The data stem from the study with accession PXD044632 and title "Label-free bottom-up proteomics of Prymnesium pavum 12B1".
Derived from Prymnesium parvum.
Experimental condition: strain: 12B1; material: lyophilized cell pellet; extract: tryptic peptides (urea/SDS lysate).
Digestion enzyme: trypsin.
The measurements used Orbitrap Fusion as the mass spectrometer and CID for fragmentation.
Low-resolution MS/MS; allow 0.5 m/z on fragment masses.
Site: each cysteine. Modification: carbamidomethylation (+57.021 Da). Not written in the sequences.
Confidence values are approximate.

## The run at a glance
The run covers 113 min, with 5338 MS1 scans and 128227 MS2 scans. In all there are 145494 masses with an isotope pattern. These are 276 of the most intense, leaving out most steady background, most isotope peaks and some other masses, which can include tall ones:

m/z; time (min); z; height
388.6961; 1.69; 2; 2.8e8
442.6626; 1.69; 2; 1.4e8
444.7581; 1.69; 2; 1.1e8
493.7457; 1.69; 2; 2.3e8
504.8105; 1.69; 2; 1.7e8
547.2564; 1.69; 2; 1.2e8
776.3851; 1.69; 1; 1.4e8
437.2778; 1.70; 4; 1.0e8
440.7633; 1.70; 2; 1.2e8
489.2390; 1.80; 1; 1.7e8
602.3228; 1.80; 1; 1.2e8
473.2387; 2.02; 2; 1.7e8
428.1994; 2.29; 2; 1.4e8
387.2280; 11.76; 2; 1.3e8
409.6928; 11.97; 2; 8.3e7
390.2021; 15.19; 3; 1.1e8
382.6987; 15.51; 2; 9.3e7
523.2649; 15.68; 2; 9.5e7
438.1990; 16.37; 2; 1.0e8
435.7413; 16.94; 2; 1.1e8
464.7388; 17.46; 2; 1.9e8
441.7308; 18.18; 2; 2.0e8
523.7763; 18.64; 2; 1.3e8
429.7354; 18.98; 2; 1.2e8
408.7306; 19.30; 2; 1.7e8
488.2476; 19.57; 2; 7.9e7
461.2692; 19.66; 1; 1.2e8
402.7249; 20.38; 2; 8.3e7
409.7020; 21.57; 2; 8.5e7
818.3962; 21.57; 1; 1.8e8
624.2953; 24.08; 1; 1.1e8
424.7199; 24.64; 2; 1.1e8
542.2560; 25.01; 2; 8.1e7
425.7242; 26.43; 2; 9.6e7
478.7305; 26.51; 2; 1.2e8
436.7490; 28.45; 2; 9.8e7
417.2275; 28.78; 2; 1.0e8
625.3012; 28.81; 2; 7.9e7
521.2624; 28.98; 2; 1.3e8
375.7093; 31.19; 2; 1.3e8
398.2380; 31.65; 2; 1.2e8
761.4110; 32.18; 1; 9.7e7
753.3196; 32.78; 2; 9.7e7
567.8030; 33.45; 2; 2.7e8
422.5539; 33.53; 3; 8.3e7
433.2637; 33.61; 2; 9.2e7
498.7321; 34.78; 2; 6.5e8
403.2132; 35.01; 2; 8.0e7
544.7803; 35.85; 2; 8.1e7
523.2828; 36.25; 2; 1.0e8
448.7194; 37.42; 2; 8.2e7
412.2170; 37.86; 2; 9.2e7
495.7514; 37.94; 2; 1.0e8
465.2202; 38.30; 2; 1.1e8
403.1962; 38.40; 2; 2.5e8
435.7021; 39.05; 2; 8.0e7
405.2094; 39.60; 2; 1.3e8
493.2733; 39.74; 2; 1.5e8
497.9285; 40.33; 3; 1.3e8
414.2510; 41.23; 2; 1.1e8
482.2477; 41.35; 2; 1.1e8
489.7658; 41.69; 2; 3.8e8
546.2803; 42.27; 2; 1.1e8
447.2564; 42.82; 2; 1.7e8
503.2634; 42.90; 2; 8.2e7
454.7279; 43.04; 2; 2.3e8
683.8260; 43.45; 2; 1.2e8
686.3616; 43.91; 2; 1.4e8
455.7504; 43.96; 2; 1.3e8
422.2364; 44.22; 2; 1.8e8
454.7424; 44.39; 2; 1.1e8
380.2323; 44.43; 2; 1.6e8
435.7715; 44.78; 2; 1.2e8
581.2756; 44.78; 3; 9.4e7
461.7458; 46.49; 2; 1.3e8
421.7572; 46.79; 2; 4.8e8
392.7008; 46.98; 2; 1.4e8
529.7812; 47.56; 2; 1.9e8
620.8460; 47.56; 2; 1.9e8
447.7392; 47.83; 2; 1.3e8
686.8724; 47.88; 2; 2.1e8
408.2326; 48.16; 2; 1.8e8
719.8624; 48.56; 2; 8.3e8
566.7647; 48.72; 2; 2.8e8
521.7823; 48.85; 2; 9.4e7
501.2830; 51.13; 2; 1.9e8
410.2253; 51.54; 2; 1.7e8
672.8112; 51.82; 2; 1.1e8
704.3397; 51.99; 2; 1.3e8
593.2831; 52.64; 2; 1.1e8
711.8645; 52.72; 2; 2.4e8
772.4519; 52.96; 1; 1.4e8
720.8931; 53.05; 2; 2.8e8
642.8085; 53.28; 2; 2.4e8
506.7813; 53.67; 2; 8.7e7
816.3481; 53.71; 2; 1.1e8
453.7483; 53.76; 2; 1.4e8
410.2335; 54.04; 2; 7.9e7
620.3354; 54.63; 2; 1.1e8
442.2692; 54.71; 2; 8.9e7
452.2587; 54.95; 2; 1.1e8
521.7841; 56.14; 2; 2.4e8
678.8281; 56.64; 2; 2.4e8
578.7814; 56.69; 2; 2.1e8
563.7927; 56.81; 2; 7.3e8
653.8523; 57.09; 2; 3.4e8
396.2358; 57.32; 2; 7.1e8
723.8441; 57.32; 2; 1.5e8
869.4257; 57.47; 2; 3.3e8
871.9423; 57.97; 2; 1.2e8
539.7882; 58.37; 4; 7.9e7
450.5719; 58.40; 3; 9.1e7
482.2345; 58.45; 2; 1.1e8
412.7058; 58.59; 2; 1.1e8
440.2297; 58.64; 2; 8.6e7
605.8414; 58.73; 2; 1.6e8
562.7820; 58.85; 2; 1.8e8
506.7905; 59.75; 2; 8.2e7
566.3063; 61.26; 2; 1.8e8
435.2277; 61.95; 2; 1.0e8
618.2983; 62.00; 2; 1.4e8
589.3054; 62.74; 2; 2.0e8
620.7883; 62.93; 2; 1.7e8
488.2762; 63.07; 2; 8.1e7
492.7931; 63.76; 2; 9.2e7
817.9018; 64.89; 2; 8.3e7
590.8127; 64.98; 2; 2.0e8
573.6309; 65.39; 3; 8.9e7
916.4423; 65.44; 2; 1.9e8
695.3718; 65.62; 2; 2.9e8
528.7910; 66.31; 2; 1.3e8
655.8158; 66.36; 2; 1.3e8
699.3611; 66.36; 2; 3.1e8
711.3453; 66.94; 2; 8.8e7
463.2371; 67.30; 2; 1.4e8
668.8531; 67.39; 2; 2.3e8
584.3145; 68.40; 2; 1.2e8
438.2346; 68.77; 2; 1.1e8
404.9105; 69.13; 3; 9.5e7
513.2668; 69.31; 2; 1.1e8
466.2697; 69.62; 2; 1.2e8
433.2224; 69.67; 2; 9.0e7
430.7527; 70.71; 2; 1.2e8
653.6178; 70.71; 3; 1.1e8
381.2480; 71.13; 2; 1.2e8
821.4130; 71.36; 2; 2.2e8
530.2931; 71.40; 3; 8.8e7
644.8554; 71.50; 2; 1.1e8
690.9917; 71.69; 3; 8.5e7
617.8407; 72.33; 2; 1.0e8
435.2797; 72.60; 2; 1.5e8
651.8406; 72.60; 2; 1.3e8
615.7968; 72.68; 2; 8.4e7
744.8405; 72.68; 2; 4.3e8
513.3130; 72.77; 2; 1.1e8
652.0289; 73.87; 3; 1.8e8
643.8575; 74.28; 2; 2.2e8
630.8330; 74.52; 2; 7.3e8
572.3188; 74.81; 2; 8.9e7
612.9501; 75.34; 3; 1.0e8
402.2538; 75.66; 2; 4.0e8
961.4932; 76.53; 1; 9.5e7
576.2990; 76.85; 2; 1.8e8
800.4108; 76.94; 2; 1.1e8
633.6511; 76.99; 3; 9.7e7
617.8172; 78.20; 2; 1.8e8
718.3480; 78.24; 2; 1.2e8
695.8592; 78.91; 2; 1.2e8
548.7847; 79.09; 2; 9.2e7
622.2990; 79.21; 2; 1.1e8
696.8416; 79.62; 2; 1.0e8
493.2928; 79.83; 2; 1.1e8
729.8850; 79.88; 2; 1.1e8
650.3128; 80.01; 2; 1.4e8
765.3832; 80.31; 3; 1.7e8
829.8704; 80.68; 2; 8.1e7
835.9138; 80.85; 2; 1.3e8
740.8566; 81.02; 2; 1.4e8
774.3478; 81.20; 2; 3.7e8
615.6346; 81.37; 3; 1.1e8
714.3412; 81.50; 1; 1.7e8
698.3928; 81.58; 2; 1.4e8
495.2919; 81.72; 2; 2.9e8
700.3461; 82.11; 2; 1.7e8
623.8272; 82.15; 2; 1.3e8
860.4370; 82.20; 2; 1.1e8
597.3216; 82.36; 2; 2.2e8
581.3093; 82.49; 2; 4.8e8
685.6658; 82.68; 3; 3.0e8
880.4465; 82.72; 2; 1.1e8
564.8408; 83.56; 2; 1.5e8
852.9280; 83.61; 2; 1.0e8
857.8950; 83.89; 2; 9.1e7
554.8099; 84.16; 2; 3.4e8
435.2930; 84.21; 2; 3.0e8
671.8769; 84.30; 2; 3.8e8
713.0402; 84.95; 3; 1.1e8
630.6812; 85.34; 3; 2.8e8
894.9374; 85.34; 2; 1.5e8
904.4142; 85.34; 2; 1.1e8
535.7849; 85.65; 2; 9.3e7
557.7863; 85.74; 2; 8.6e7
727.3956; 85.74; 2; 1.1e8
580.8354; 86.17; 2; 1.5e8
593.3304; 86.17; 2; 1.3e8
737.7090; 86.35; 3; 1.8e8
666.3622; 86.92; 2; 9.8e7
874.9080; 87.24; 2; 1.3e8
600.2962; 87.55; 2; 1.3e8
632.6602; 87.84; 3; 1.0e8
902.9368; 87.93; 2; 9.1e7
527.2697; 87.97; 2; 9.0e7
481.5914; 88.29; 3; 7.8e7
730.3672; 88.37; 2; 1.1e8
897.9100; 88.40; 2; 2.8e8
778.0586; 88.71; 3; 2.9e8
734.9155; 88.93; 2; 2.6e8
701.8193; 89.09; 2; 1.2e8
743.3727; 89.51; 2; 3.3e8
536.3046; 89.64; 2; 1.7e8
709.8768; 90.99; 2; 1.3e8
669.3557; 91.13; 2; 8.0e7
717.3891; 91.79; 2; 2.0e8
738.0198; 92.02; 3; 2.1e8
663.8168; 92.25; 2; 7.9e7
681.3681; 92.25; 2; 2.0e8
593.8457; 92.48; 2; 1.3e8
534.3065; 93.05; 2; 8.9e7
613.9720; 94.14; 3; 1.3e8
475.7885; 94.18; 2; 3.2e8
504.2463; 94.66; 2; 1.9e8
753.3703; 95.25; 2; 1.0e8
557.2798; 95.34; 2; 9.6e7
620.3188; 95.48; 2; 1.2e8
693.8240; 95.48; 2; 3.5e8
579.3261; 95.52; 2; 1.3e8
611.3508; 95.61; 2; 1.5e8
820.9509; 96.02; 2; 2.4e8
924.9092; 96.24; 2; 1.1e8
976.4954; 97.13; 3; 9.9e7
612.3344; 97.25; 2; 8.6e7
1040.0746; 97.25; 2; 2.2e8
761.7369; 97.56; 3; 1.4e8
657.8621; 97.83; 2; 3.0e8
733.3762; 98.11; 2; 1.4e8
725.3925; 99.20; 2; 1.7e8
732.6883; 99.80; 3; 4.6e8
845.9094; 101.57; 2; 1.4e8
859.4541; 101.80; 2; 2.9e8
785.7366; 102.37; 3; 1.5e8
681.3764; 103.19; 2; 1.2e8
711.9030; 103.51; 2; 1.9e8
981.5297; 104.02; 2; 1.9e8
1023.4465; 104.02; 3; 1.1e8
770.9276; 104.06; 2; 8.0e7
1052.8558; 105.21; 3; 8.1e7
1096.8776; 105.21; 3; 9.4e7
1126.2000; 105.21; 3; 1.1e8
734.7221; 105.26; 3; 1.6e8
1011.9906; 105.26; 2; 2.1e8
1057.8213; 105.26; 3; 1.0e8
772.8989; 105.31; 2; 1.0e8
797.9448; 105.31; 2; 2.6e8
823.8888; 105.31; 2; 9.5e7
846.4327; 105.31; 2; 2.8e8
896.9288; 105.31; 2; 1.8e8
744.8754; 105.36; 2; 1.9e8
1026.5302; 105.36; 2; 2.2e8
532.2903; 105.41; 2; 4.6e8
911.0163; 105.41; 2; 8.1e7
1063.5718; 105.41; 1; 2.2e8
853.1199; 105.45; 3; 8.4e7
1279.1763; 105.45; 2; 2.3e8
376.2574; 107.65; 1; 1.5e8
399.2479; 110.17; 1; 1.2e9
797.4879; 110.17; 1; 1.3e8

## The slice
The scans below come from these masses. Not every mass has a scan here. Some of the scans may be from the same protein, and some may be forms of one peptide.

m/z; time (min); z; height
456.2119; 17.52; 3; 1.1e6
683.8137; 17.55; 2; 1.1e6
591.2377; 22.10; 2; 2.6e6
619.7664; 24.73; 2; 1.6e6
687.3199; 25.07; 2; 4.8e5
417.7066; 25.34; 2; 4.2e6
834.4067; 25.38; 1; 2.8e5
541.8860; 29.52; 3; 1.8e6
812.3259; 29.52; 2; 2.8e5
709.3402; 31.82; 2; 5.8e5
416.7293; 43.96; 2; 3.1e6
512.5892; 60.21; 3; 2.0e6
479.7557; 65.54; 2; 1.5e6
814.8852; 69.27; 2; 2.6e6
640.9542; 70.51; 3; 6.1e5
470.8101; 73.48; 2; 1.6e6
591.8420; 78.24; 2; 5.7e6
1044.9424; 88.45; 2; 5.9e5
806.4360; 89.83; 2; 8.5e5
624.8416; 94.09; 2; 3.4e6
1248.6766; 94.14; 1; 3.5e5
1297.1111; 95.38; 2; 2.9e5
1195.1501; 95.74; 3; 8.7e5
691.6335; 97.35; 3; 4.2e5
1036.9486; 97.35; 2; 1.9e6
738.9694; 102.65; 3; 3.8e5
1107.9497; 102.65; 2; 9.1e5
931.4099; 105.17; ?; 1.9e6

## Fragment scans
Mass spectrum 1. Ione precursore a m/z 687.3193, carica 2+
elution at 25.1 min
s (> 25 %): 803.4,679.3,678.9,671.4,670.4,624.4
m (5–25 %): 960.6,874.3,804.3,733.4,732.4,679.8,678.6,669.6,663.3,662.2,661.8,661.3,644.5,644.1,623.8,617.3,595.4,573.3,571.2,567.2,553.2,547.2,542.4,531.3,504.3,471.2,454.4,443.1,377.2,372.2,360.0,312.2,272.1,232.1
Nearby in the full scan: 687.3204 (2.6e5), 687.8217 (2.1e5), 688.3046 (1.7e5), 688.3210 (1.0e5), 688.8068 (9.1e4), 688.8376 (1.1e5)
First choice: GALGGGSAAANGEEGR [fairly confident]
Interpreted peaks: {"232.1": "y2+", "547.2": "y5+", "661.3": "y6+", "732.4": "y7+", "803.4": "y8+", "874.3": "y9+", "571.2": "b8+", "553.2": "b8-H2O+", "624.4": "b9-H2O+", "678.6": "parent-H2O++", "679.3": "parent-NH3++", "804.3": "y8+ isotope"}

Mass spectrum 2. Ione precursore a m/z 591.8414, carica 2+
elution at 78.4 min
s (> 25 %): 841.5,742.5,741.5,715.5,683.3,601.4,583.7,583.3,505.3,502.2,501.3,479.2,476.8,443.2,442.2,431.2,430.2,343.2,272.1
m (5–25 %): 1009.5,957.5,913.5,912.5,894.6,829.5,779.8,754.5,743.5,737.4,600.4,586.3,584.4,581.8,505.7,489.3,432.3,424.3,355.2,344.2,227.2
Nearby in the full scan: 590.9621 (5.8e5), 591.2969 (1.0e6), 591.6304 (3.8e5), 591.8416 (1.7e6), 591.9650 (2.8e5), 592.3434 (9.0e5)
First choice: LLQDLVASAPR [confident]
Interpreted peaks: {"272.1": "y2+", "343.2": "y3+", "430.2": "y4+", "501.3": "y5+", "600.4": "y6+", "479.2": "y9++", "227.2": "b2+", "355.2": "b3+", "442.2": "a4+"}

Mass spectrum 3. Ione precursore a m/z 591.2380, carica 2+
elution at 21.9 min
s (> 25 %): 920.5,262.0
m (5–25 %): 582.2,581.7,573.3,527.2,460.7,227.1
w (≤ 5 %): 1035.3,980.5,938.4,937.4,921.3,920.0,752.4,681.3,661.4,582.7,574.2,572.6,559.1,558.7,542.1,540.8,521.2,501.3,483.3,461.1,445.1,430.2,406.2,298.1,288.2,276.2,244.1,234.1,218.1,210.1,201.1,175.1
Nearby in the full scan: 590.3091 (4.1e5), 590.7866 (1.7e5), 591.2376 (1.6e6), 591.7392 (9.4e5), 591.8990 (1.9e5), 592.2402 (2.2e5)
First choice: TCPAACDVCK [confident]
Interpreted peaks: {"521.2": "y4+", "681.3": "y5+", "752.4": "y6+", "920.5": "y8+", "460.7": "y8++", "262.0": "b2+", "234.1": "a2+", "582.2": "parent-H2O++", "921.3": "y8+ isotope"}

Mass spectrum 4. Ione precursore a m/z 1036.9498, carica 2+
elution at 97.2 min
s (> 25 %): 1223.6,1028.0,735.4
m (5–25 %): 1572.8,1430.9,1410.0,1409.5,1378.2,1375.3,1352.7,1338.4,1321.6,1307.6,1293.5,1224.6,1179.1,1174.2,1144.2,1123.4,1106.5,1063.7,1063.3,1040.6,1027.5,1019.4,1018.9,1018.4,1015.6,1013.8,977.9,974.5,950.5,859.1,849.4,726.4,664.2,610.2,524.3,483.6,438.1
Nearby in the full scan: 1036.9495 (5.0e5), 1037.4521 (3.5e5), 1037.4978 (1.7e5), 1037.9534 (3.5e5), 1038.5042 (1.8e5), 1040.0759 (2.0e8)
First choice: QWADYGECITNPNFMAR [confident]
Interpreted peaks: {"524.3": "y4+", "735.4": "y6+", "849.4": "y7+", "950.5": "y8+", "1063.7": "y9+", "1223.6": "y10+", "1352.7": "y11+", "1409.5": "y12+", "1572.8": "y13+", "664.2": "b5+", "1123.4": "b9+", "1338.4": "b11+", "1106.5": "b9-NH3+", "1321.6": "b11-NH3+", "1028.0": "parent-H2O++"}

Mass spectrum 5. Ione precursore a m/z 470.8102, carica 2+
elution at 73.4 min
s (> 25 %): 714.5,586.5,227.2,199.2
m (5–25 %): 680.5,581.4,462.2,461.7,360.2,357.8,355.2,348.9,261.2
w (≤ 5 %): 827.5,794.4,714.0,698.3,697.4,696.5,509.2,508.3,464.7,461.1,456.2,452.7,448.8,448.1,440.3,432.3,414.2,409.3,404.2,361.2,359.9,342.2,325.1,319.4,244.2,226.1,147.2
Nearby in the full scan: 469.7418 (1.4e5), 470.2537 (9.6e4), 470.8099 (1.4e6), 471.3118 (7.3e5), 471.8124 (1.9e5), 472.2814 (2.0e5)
First choice: LIQLLVNK [confident]
Interpreted peaks: {"147.2": "y1+", "261.2": "y2+", "360.2": "y3+", "586.5": "y5+", "714.5": "y6+", "357.8": "y6++", "827.5": "y7+", "227.2": "b2+", "355.2": "b3+", "581.4": "b5+", "680.5": "b6+", "794.4": "b7+", "244.2": "y2-NH3+", "697.4": "y6-NH3+", "199.2": "a2+", "440.3": "a4+", "461.7": "parent-H2O++", "361.2": "y3+ isotope", "698.3": "y6-NH3+ isotope"}

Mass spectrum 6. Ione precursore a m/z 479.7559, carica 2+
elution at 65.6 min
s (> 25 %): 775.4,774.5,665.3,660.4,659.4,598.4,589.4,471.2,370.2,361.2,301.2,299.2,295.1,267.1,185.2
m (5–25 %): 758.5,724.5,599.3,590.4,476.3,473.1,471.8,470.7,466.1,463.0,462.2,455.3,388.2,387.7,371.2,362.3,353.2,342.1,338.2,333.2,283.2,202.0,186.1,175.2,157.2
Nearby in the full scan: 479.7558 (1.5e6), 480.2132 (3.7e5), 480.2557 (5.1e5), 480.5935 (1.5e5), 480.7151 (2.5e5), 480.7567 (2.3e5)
First choice: LANAIDWR [confident]
Interpreted peaks: {"175.2": "y1+", "361.2": "y2+", "476.3": "y3+", "589.4": "y4+", "295.1": "y4++", "660.4": "y5+", "774.5": "y6+", "387.7": "y6++", "185.2": "b2+", "299.2": "b3+", "370.2": "b4+", "598.4": "b6+", "353.2": "b4-NH3+", "455.3": "a5+", "157.2": "a2+ or y1-H2O+", "470.7": "parent-H2O++", "362.3": "y2+ isotope", "371.2": "b4+ isotope", "590.4": "y4+ isotope", "599.3": "b6+ isotope", "775.4": "y6+ isotope"}

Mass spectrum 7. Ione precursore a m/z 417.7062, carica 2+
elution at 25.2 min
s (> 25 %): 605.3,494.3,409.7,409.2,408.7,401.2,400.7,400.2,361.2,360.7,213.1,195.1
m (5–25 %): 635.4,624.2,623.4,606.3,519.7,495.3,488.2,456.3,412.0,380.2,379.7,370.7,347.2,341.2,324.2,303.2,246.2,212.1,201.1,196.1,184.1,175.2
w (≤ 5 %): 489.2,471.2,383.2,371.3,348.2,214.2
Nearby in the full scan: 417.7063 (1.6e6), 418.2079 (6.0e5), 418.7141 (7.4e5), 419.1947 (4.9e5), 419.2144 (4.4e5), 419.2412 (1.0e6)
First choice: NPEFTAR [confident]
Interpreted peaks: {"175.2": "y1+", "246.2": "y2+", "347.2": "y3+", "494.3": "y4+", "623.4": "y5+", "360.7": "y6++", "212.1": "b2+", "341.2": "b3+", "488.2": "b4+", "303.2": "y5-H2O++", "195.1": "b2-NH3+", "324.2": "b3-NH3+", "471.2": "b4-NH3+", "184.1": "a2+", "408.7": "parent-H2O++", "495.3": "y4+ isotope", "624.2": "y5+ isotope"}

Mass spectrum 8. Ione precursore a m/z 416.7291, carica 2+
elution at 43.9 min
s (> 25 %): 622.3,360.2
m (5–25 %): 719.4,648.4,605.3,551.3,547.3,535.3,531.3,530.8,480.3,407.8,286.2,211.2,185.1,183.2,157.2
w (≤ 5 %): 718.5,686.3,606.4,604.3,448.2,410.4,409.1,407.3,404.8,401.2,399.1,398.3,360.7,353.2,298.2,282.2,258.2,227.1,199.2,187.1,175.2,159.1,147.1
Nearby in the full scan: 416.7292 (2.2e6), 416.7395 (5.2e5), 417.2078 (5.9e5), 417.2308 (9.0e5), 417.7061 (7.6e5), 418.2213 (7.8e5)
First choice: LPAAAFDK [confident]
Interpreted peaks: {"147.1": "y1+", "409.1": "y3+", "480.3": "y4+", "551.3": "y5+", "622.3": "y6+", "719.4": "y7+", "360.2": "y7++", "211.2": "b2+", "282.2": "b3+", "353.2": "b4+", "686.3": "b7+", "604.3": "y6-H2O+", "605.3": "y6-NH3+", "183.2": "a2+", "407.8": "parent-H2O++", "606.4": "y6-NH3+ isotope"}

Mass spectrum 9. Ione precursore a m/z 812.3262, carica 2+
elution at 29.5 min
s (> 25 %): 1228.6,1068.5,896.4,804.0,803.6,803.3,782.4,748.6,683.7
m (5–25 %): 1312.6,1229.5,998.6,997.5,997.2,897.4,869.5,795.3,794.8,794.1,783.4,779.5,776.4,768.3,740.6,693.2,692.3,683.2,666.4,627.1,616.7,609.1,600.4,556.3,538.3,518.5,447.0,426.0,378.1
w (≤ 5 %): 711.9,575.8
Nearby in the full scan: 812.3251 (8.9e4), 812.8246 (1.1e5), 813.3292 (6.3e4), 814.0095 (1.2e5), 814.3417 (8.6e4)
First choice: EEHCATNPEYMSR [confident]
Interpreted peaks: {"782.4": "y6+", "896.4": "y7+", "997.5": "y8+", "1068.5": "y9+", "1228.6": "y10+", "683.2": "y11++", "378.1": "b3-H2O+", "609.1": "b5-H2O+", "556.3": "b4+ or y4+", "803.3": "parent-H2O++", "783.4": "y6+ isotope", "897.4": "y7+ isotope", "998.6": "y8+ isotope", "1229.5": "y10+ isotope"}

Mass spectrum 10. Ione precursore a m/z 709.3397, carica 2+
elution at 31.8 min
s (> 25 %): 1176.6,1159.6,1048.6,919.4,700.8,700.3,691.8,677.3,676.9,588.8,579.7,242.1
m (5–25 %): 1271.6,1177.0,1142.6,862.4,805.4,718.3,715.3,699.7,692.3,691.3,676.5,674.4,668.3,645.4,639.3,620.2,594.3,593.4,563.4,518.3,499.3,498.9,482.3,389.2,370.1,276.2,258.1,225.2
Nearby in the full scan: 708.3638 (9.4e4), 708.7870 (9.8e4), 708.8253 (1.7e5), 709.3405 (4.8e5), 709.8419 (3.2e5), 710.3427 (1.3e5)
First choice: LQQEGGSAEEIEK [confident]
Interpreted peaks: {"276.2": "y2+", "389.2": "y3+", "518.3": "y4+", "718.3": "y6+", "805.4": "y7+", "862.4": "y8+", "919.4": "y9+", "1048.6": "y10+", "1176.6": "y11+", "588.8": "y11++", "242.1": "b2+", "370.1": "b3+", "499.3": "b4+", "1142.6": "b11+", "1271.6": "b12+", "258.1": "y2-H2O+", "1159.6": "y11-NH3+", "225.2": "b2-NH3+", "482.3": "b4-NH3+", "700.8": "parent-H2O++"}

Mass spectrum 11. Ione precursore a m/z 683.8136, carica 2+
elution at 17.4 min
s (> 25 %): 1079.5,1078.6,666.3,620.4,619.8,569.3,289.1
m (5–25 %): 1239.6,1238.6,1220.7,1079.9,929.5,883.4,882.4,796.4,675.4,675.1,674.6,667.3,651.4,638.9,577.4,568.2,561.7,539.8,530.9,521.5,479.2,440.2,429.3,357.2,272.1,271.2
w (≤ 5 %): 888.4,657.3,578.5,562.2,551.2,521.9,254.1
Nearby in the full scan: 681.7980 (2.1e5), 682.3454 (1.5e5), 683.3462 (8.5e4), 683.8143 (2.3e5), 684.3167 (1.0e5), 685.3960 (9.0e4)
First choice: KCPVSCGVCTAK [confident]
Interpreted peaks: {"479.2": "y4+", "882.4": "y8+", "1078.6": "y10+", "539.8": "y10++", "1238.6": "y11+", "619.8": "y11++", "289.1": "b2+", "888.4": "b8+", "530.9": "y10-H2O++", "271.2": "b2-H2O+", "675.1": "parent-H2O++", "883.4": "y8+ isotope", "1079.5": "y10+ isotope", "1239.6": "y11+ isotope"}

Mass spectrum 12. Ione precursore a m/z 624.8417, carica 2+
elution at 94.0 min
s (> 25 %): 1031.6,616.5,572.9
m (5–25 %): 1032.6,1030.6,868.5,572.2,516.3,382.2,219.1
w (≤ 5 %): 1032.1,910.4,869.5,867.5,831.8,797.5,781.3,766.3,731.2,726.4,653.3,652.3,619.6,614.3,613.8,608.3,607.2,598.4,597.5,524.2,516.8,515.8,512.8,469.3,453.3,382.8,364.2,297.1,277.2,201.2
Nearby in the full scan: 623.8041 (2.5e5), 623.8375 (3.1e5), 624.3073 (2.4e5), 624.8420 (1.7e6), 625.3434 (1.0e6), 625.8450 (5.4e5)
First choice: LLIEQQAAYLS [confident]
Interpreted peaks: {"219.1": "y2+", "382.2": "y3+", "453.3": "y4+", "524.2": "y5+", "652.3": "y6+", "469.3": "b4+", "867.5": "b8+", "1030.6": "b9+", "364.2": "y3-H2O+"}

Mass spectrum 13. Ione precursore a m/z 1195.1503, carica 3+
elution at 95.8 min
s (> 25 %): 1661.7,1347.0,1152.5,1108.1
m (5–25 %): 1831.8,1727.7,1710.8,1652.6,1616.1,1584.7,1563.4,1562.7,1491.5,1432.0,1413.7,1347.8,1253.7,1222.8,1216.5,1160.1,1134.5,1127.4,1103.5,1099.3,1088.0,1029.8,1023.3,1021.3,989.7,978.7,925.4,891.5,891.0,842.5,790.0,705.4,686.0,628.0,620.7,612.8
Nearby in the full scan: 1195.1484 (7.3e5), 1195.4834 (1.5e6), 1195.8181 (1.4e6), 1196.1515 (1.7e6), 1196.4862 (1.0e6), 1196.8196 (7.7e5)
First choice: TCPTTCGICTPECVDSMAECPGWAHLGECVK [fairly confident]
Interpreted peaks: {"705.4": "y6+", "842.5": "y7+", "1253.7": "y11+", "1413.7": "y12+", "1831.8": "y16+", "1103.5": "y19++", "1216.5": "y21++", "1347.0": "y23++", "1432.0": "y25++", "1562.7": "y27++", "1661.7": "y29++", "1108.1": "y29+++", "891.5": "b8+", "1152.5": "b10+", "1021.3": "b18++", "1134.5": "b10-H2O+"}

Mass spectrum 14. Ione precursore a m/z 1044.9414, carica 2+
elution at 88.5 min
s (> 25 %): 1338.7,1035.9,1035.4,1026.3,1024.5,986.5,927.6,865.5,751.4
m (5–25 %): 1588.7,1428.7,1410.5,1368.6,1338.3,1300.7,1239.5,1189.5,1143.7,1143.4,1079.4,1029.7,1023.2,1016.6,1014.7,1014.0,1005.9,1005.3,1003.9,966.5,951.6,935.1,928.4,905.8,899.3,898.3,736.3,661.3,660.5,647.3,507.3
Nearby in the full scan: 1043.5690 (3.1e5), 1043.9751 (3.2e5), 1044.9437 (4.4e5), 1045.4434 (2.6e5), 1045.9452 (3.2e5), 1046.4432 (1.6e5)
Relative to scan 4, this peptide measures about 15.98 Da heavier. Recurring here: scan 4's b11+. Moved by the same mass: scan 4's y6+ to 751.4, y7+ to 865.5, y8+ to 966.5, y9+ to 1079.4, y10+ to 1239.5.
First choice: QWADYGECITNPNFM[Oxidation]AR [fairly confident]
Interpreted peaks: {"751.4": "y6+", "865.5": "y7+", "966.5": "y8+", "1079.4": "y9+", "1239.5": "y10+", "1368.6": "y11+", "1588.7": "y13+", "1338.7": "b11+", "647.3": "b5-NH3+", "1035.9": "parent-H2O++"}

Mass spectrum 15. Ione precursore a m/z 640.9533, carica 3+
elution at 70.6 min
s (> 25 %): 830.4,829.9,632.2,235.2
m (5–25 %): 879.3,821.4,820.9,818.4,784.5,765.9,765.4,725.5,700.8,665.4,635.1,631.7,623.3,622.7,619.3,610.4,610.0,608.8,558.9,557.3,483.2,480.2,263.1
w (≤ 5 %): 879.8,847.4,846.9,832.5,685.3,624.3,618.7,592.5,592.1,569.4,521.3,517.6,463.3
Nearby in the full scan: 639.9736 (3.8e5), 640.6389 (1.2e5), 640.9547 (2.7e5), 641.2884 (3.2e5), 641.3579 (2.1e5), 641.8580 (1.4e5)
First choice: YVEEALQEYADPNDHK [confident]
Interpreted peaks: {"610.4": "y5+", "725.5": "y6+", "480.2": "y8++", "608.8": "y10++", "665.4": "y11++", "700.8": "y12++", "765.4": "y13++", "829.9": "y14++", "263.1": "b2+", "521.3": "b4+", "820.9": "y14-H2O++", "235.2": "a2+", "635.1": "parent-H2O+++"}

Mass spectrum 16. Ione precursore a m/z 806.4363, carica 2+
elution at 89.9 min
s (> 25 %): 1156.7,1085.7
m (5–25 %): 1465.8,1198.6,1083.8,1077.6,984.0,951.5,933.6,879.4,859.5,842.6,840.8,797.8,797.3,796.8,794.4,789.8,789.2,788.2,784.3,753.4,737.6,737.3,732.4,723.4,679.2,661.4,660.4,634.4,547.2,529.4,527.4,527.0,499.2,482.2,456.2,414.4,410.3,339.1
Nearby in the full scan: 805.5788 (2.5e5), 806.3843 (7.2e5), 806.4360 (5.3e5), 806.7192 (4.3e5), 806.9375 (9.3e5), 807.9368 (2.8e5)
First choice: GAVEVAPAFQLDPAVK [fairly confident]
Interpreted peaks: {"414.4": "y4+", "529.4": "y5+", "1085.7": "y10+", "1156.7": "y11+", "456.2": "b5+", "527.4": "b6+", "842.6": "b9+", "1083.8": "b11+", "1198.6": "b12+", "1465.8": "b15+", "753.4": "y7-NH3+", "797.3": "parent-H2O++"}

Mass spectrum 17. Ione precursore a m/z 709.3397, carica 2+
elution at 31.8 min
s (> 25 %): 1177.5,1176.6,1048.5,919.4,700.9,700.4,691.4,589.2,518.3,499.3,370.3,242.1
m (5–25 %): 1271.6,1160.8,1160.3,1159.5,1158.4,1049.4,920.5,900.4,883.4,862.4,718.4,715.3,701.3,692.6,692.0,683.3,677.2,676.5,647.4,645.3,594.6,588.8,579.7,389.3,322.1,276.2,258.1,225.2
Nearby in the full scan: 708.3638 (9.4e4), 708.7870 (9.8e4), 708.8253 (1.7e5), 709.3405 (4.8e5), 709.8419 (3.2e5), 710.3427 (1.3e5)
Same precursor as scan 10 and at about the same time. The peaks in common include scan 10's y3+, y4+, y6+, y8+, y9+, y10+, y11+ and y11++.
First choice: LQQEGGSAEEIEK [confident]
Interpreted peaks: {"276.2": "y2+", "389.3": "y3+", "518.3": "y4+", "647.4": "y5+", "718.4": "y6+", "862.4": "y8+", "919.4": "y9+", "1048.5": "y10+", "1176.6": "y11+", "589.2": "y11++", "242.1": "b2+", "370.3": "b3+", "499.3": "b4+", "900.4": "b9+", "1271.6": "b12+", "258.1": "y2-H2O+", "1159.5": "y11-NH3+", "579.7": "y11-H2O++", "225.2": "b2-NH3+", "683.3": "b7-NH3+", "883.4": "b9-NH3+", "920.5": "y9+ isotope", "1049.4": "y10+ isotope", "1160.3": "y11-NH3+ isotope", "1177.5": "y11+ isotope"}

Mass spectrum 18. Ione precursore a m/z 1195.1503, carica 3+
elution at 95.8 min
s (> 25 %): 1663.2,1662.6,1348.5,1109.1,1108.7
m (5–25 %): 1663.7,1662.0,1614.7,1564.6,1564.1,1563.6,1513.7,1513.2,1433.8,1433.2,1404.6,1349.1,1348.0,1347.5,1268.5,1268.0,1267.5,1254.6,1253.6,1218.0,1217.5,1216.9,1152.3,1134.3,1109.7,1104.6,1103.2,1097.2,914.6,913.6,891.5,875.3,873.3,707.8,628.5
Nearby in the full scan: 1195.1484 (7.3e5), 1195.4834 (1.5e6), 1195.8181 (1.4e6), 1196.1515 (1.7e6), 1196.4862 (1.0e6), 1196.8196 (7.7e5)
Same precursor as scan 13 and at about the same time. Shared peaks include scan 13's b8+, b10+, y11+, y21++ and y29++.
First choice: TCPTTCGICTPECVDSMAECPGWAHLGECVK [fairly confident]
Interpreted peaks: {"913.6": "y8+", "1253.6": "y11+", "1216.9": "y21++", "1267.5": "y22++", "1347.5": "y23++", "1662.0": "y29++", "891.5": "b8+", "1152.3": "b10+", "1134.3": "b10-H2O+", "873.3": "b8-H2O+ or y15++", "1254.6": "y11+ isotope"}

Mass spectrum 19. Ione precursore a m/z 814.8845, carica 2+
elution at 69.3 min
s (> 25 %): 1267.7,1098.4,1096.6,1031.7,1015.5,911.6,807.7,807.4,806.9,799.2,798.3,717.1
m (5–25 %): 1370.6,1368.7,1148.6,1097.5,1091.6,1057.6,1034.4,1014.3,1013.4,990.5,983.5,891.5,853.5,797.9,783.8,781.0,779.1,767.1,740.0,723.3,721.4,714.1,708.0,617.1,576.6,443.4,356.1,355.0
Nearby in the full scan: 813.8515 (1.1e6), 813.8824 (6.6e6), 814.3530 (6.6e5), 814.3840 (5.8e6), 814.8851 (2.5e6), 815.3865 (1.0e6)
First choice: no reliable match

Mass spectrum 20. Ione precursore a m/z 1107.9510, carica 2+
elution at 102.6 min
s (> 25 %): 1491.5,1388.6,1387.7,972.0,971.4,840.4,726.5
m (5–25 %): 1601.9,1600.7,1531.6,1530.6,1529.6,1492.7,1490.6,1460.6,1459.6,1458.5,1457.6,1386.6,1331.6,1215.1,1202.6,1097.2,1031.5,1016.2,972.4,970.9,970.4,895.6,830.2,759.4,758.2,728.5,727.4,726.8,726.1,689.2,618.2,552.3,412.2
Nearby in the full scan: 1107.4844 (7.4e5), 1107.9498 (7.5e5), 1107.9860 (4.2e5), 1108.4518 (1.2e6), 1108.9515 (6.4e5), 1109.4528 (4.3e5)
First choice: DCPGWAAAGECEANPGFMFK [fairly confident]
Interpreted peaks: {"726.5": "y6+", "840.4": "y7+", "1386.6": "y12+", "1457.6": "y13+", "970.9": "y18++", "758.2": "b7+", "412.2": "b4-H2O+", "1458.5": "y13+ isotope"}

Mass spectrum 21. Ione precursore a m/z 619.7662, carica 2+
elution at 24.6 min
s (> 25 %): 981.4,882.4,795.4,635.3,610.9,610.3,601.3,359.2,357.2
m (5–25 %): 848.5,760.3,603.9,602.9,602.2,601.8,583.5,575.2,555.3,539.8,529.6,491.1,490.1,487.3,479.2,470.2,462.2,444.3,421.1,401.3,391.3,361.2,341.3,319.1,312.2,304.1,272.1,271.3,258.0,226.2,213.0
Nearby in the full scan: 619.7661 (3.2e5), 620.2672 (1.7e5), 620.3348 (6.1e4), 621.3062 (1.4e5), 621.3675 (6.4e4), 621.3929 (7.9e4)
Against scan 11, the neutral mass is about 128.09 Da lighter. Recurring here: scan 11's y4+, y8+ and y10++. Shifted by that mass: scan 11's b8+ to 760.3 (b7+ here).
First choice: CPVSCGVCTAK [confident]
Interpreted peaks: {"319.1": "y3+", "479.2": "y4+", "635.3": "y6+", "795.4": "y7+", "882.4": "y8+", "981.4": "y9+", "539.8": "y10++", "258.0": "b2+", "357.2": "b3+", "444.3": "b4+", "760.3": "b7+", "462.2": "y4-NH3+", "610.9": "parent-H2O++"}

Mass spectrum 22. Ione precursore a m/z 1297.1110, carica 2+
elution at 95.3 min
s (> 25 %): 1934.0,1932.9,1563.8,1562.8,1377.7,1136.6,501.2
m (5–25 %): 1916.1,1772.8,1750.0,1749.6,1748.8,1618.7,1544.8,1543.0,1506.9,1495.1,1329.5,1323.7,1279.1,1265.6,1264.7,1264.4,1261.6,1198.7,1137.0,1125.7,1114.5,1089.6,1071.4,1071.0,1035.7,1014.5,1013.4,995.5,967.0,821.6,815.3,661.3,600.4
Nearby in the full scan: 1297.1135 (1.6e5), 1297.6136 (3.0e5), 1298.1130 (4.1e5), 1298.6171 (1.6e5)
First choice: ASADAGSTPSSVNALNDVDTMEVTIK [fairly confident]
Interpreted peaks: {"821.6": "y7+", "1035.7": "y9+", "1264.7": "y11+", "1377.7": "y12+", "1562.8": "y14+", "1748.8": "y16+", "1932.9": "y18+", "967.0": "y18++", "1089.6": "y21++", "1261.6": "y25++", "661.3": "b8+", "1329.5": "b15+", "1772.8": "b19+", "1544.8": "y14-H2O+", "1013.4": "b12-H2O+", "1198.7": "b14-H2O+", "1265.6": "y11+ isotope", "1563.8": "y14+ isotope", "1749.6": "y16+ isotope", "1934.0": "y18+ isotope"}

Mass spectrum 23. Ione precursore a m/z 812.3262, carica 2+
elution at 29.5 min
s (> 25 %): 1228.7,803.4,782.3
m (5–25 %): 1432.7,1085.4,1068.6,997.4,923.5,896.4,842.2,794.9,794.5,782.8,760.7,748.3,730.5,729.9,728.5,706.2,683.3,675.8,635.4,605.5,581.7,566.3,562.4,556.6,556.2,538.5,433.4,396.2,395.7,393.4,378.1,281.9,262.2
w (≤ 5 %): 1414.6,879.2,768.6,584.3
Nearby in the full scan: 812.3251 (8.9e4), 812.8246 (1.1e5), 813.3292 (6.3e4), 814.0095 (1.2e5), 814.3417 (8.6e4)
The same precursor as scan 9 and at about the same time. Recurring here: that scan's y6+, y7+, y8+, y10+ and y11++.
First choice: EEHCATNPEYMSR [confident]
Interpreted peaks: {"262.2": "y2+", "393.4": "y3+", "782.3": "y6+", "896.4": "y7+", "997.4": "y8+", "1228.7": "y10+", "683.3": "y11++", "748.3": "y12++", "396.2": "b3+", "728.5": "b6+", "842.2": "b7+", "378.1": "b3-H2O+", "1432.7": "b12-NH3+", "556.2": "b4+ or y4+", "803.4": "parent-H2O++"}

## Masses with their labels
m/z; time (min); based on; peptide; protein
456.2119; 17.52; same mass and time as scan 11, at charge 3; KCPVSCGVCTAK; ShKT domain-containing protein (A0AB34IT45)
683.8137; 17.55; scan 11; KCPVSCGVCTAK; ShKT domain-containing protein (A0AB34IT45)
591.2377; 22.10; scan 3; TCPAACDVCK; ShKT domain-containing protein (A0AB34IT45)
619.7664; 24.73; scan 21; CPVSCGVCTAK; ShKT domain-containing protein (A0AB34IT45)
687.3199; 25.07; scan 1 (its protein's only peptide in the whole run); GALGGGSAAANGEEGR; Spp2/MOS2 G-patch domain-containing protein (A0AB34IK88) (rests on one peptide)
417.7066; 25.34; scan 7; NPEFTAR; ShKT domain-containing protein (A0AB34IT45)
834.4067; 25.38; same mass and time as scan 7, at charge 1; NPEFTAR; ShKT domain-containing protein (A0AB34IT45)
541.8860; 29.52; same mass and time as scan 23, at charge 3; EEHCATNPEYMSR; ShKT domain-containing protein (A0AB34IT45)
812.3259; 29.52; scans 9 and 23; EEHCATNPEYMSR; ShKT domain-containing protein (A0AB34IT45)
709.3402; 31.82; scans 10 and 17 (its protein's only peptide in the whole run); LQQEGGSAEEIEK; Flap endonuclease 1 (A0AB34K6R9) (rests on one peptide)
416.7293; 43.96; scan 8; LPAAAFDK; Eukaryotic translation initiation factor 3 subunit F (A0AB34IVL8)
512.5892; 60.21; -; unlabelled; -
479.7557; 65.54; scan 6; LANAIDWR; Uncharacterized protein (A0AB34INS0)
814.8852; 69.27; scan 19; unlabelled; -
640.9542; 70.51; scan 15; YVEEALQEYADPNDHK; Uncharacterized protein (A0AB34INS0)
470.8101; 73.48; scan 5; LIQLLVNK; Uncharacterized protein (A0AB34INS0)
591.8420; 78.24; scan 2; LLQDLVASAPR; Eukaryotic translation initiation factor 3 subunit F (A0AB34IVL8)
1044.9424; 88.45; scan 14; QWADYGECITNPNFM[Oxidation]AR; ShKT domain-containing protein (A0AB34IT45)
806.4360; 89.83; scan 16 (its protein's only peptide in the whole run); GAVEVAPAFQLDPAVK; acylaminoacyl-peptidase (A0AB34IMS8) (rests on one peptide)
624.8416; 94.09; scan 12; LLIEQQAAYLS; RuvB-like helicase (A0AB34JUE7)
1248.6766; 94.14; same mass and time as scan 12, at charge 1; LLIEQQAAYLS; RuvB-like helicase (A0AB34JUE7)
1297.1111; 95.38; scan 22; ASADAGSTPSSVNALNDVDTMEVTIK; Eukaryotic translation initiation factor 3 subunit F (A0AB34IVL8)
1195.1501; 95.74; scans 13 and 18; TCPTTCGICTPECVDSMAECPGWAHLGECVK; ShKT domain-containing protein (A0AB34IT45)
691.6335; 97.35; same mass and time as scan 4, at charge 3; QWADYGECITNPNFMAR; ShKT domain-containing protein (A0AB34IT45)
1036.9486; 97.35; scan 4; QWADYGECITNPNFMAR; ShKT domain-containing protein (A0AB34IT45)
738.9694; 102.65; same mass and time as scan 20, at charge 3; DCPGWAAAGECEANPGFMFK; ShKT domain-containing protein (A0AB34IT45)
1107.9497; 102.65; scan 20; DCPGWAAAGECEANPGFMFK; ShKT domain-containing protein (A0AB34IT45)
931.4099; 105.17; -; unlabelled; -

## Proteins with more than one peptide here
- Scans 2, 8 and 22: 3 peptides of Eukaryotic translation initiation factor 3 subunit F (AB1Y20_007574, A0AB34IVL8). These scans cover residues 180-205 and 235-253 of its 291 residues.
- Scans 3, 4, 7, 9, 11, 13, 14, 18, 20, 21 and 23: 8 peptides of ShKT domain-containing protein (AB1Y20_010898, A0AB34IT45). These scans cover residues 27-39, 78-127, 134-163 and 181-197 of its 255 residues.
- Scans 5, 6 and 15: 3 peptides of Uncharacterized protein (AB1Y20_011381, A0AB34INS0). These scans cover residues 80-87, 739-746 and 847-862 of its 926 residues.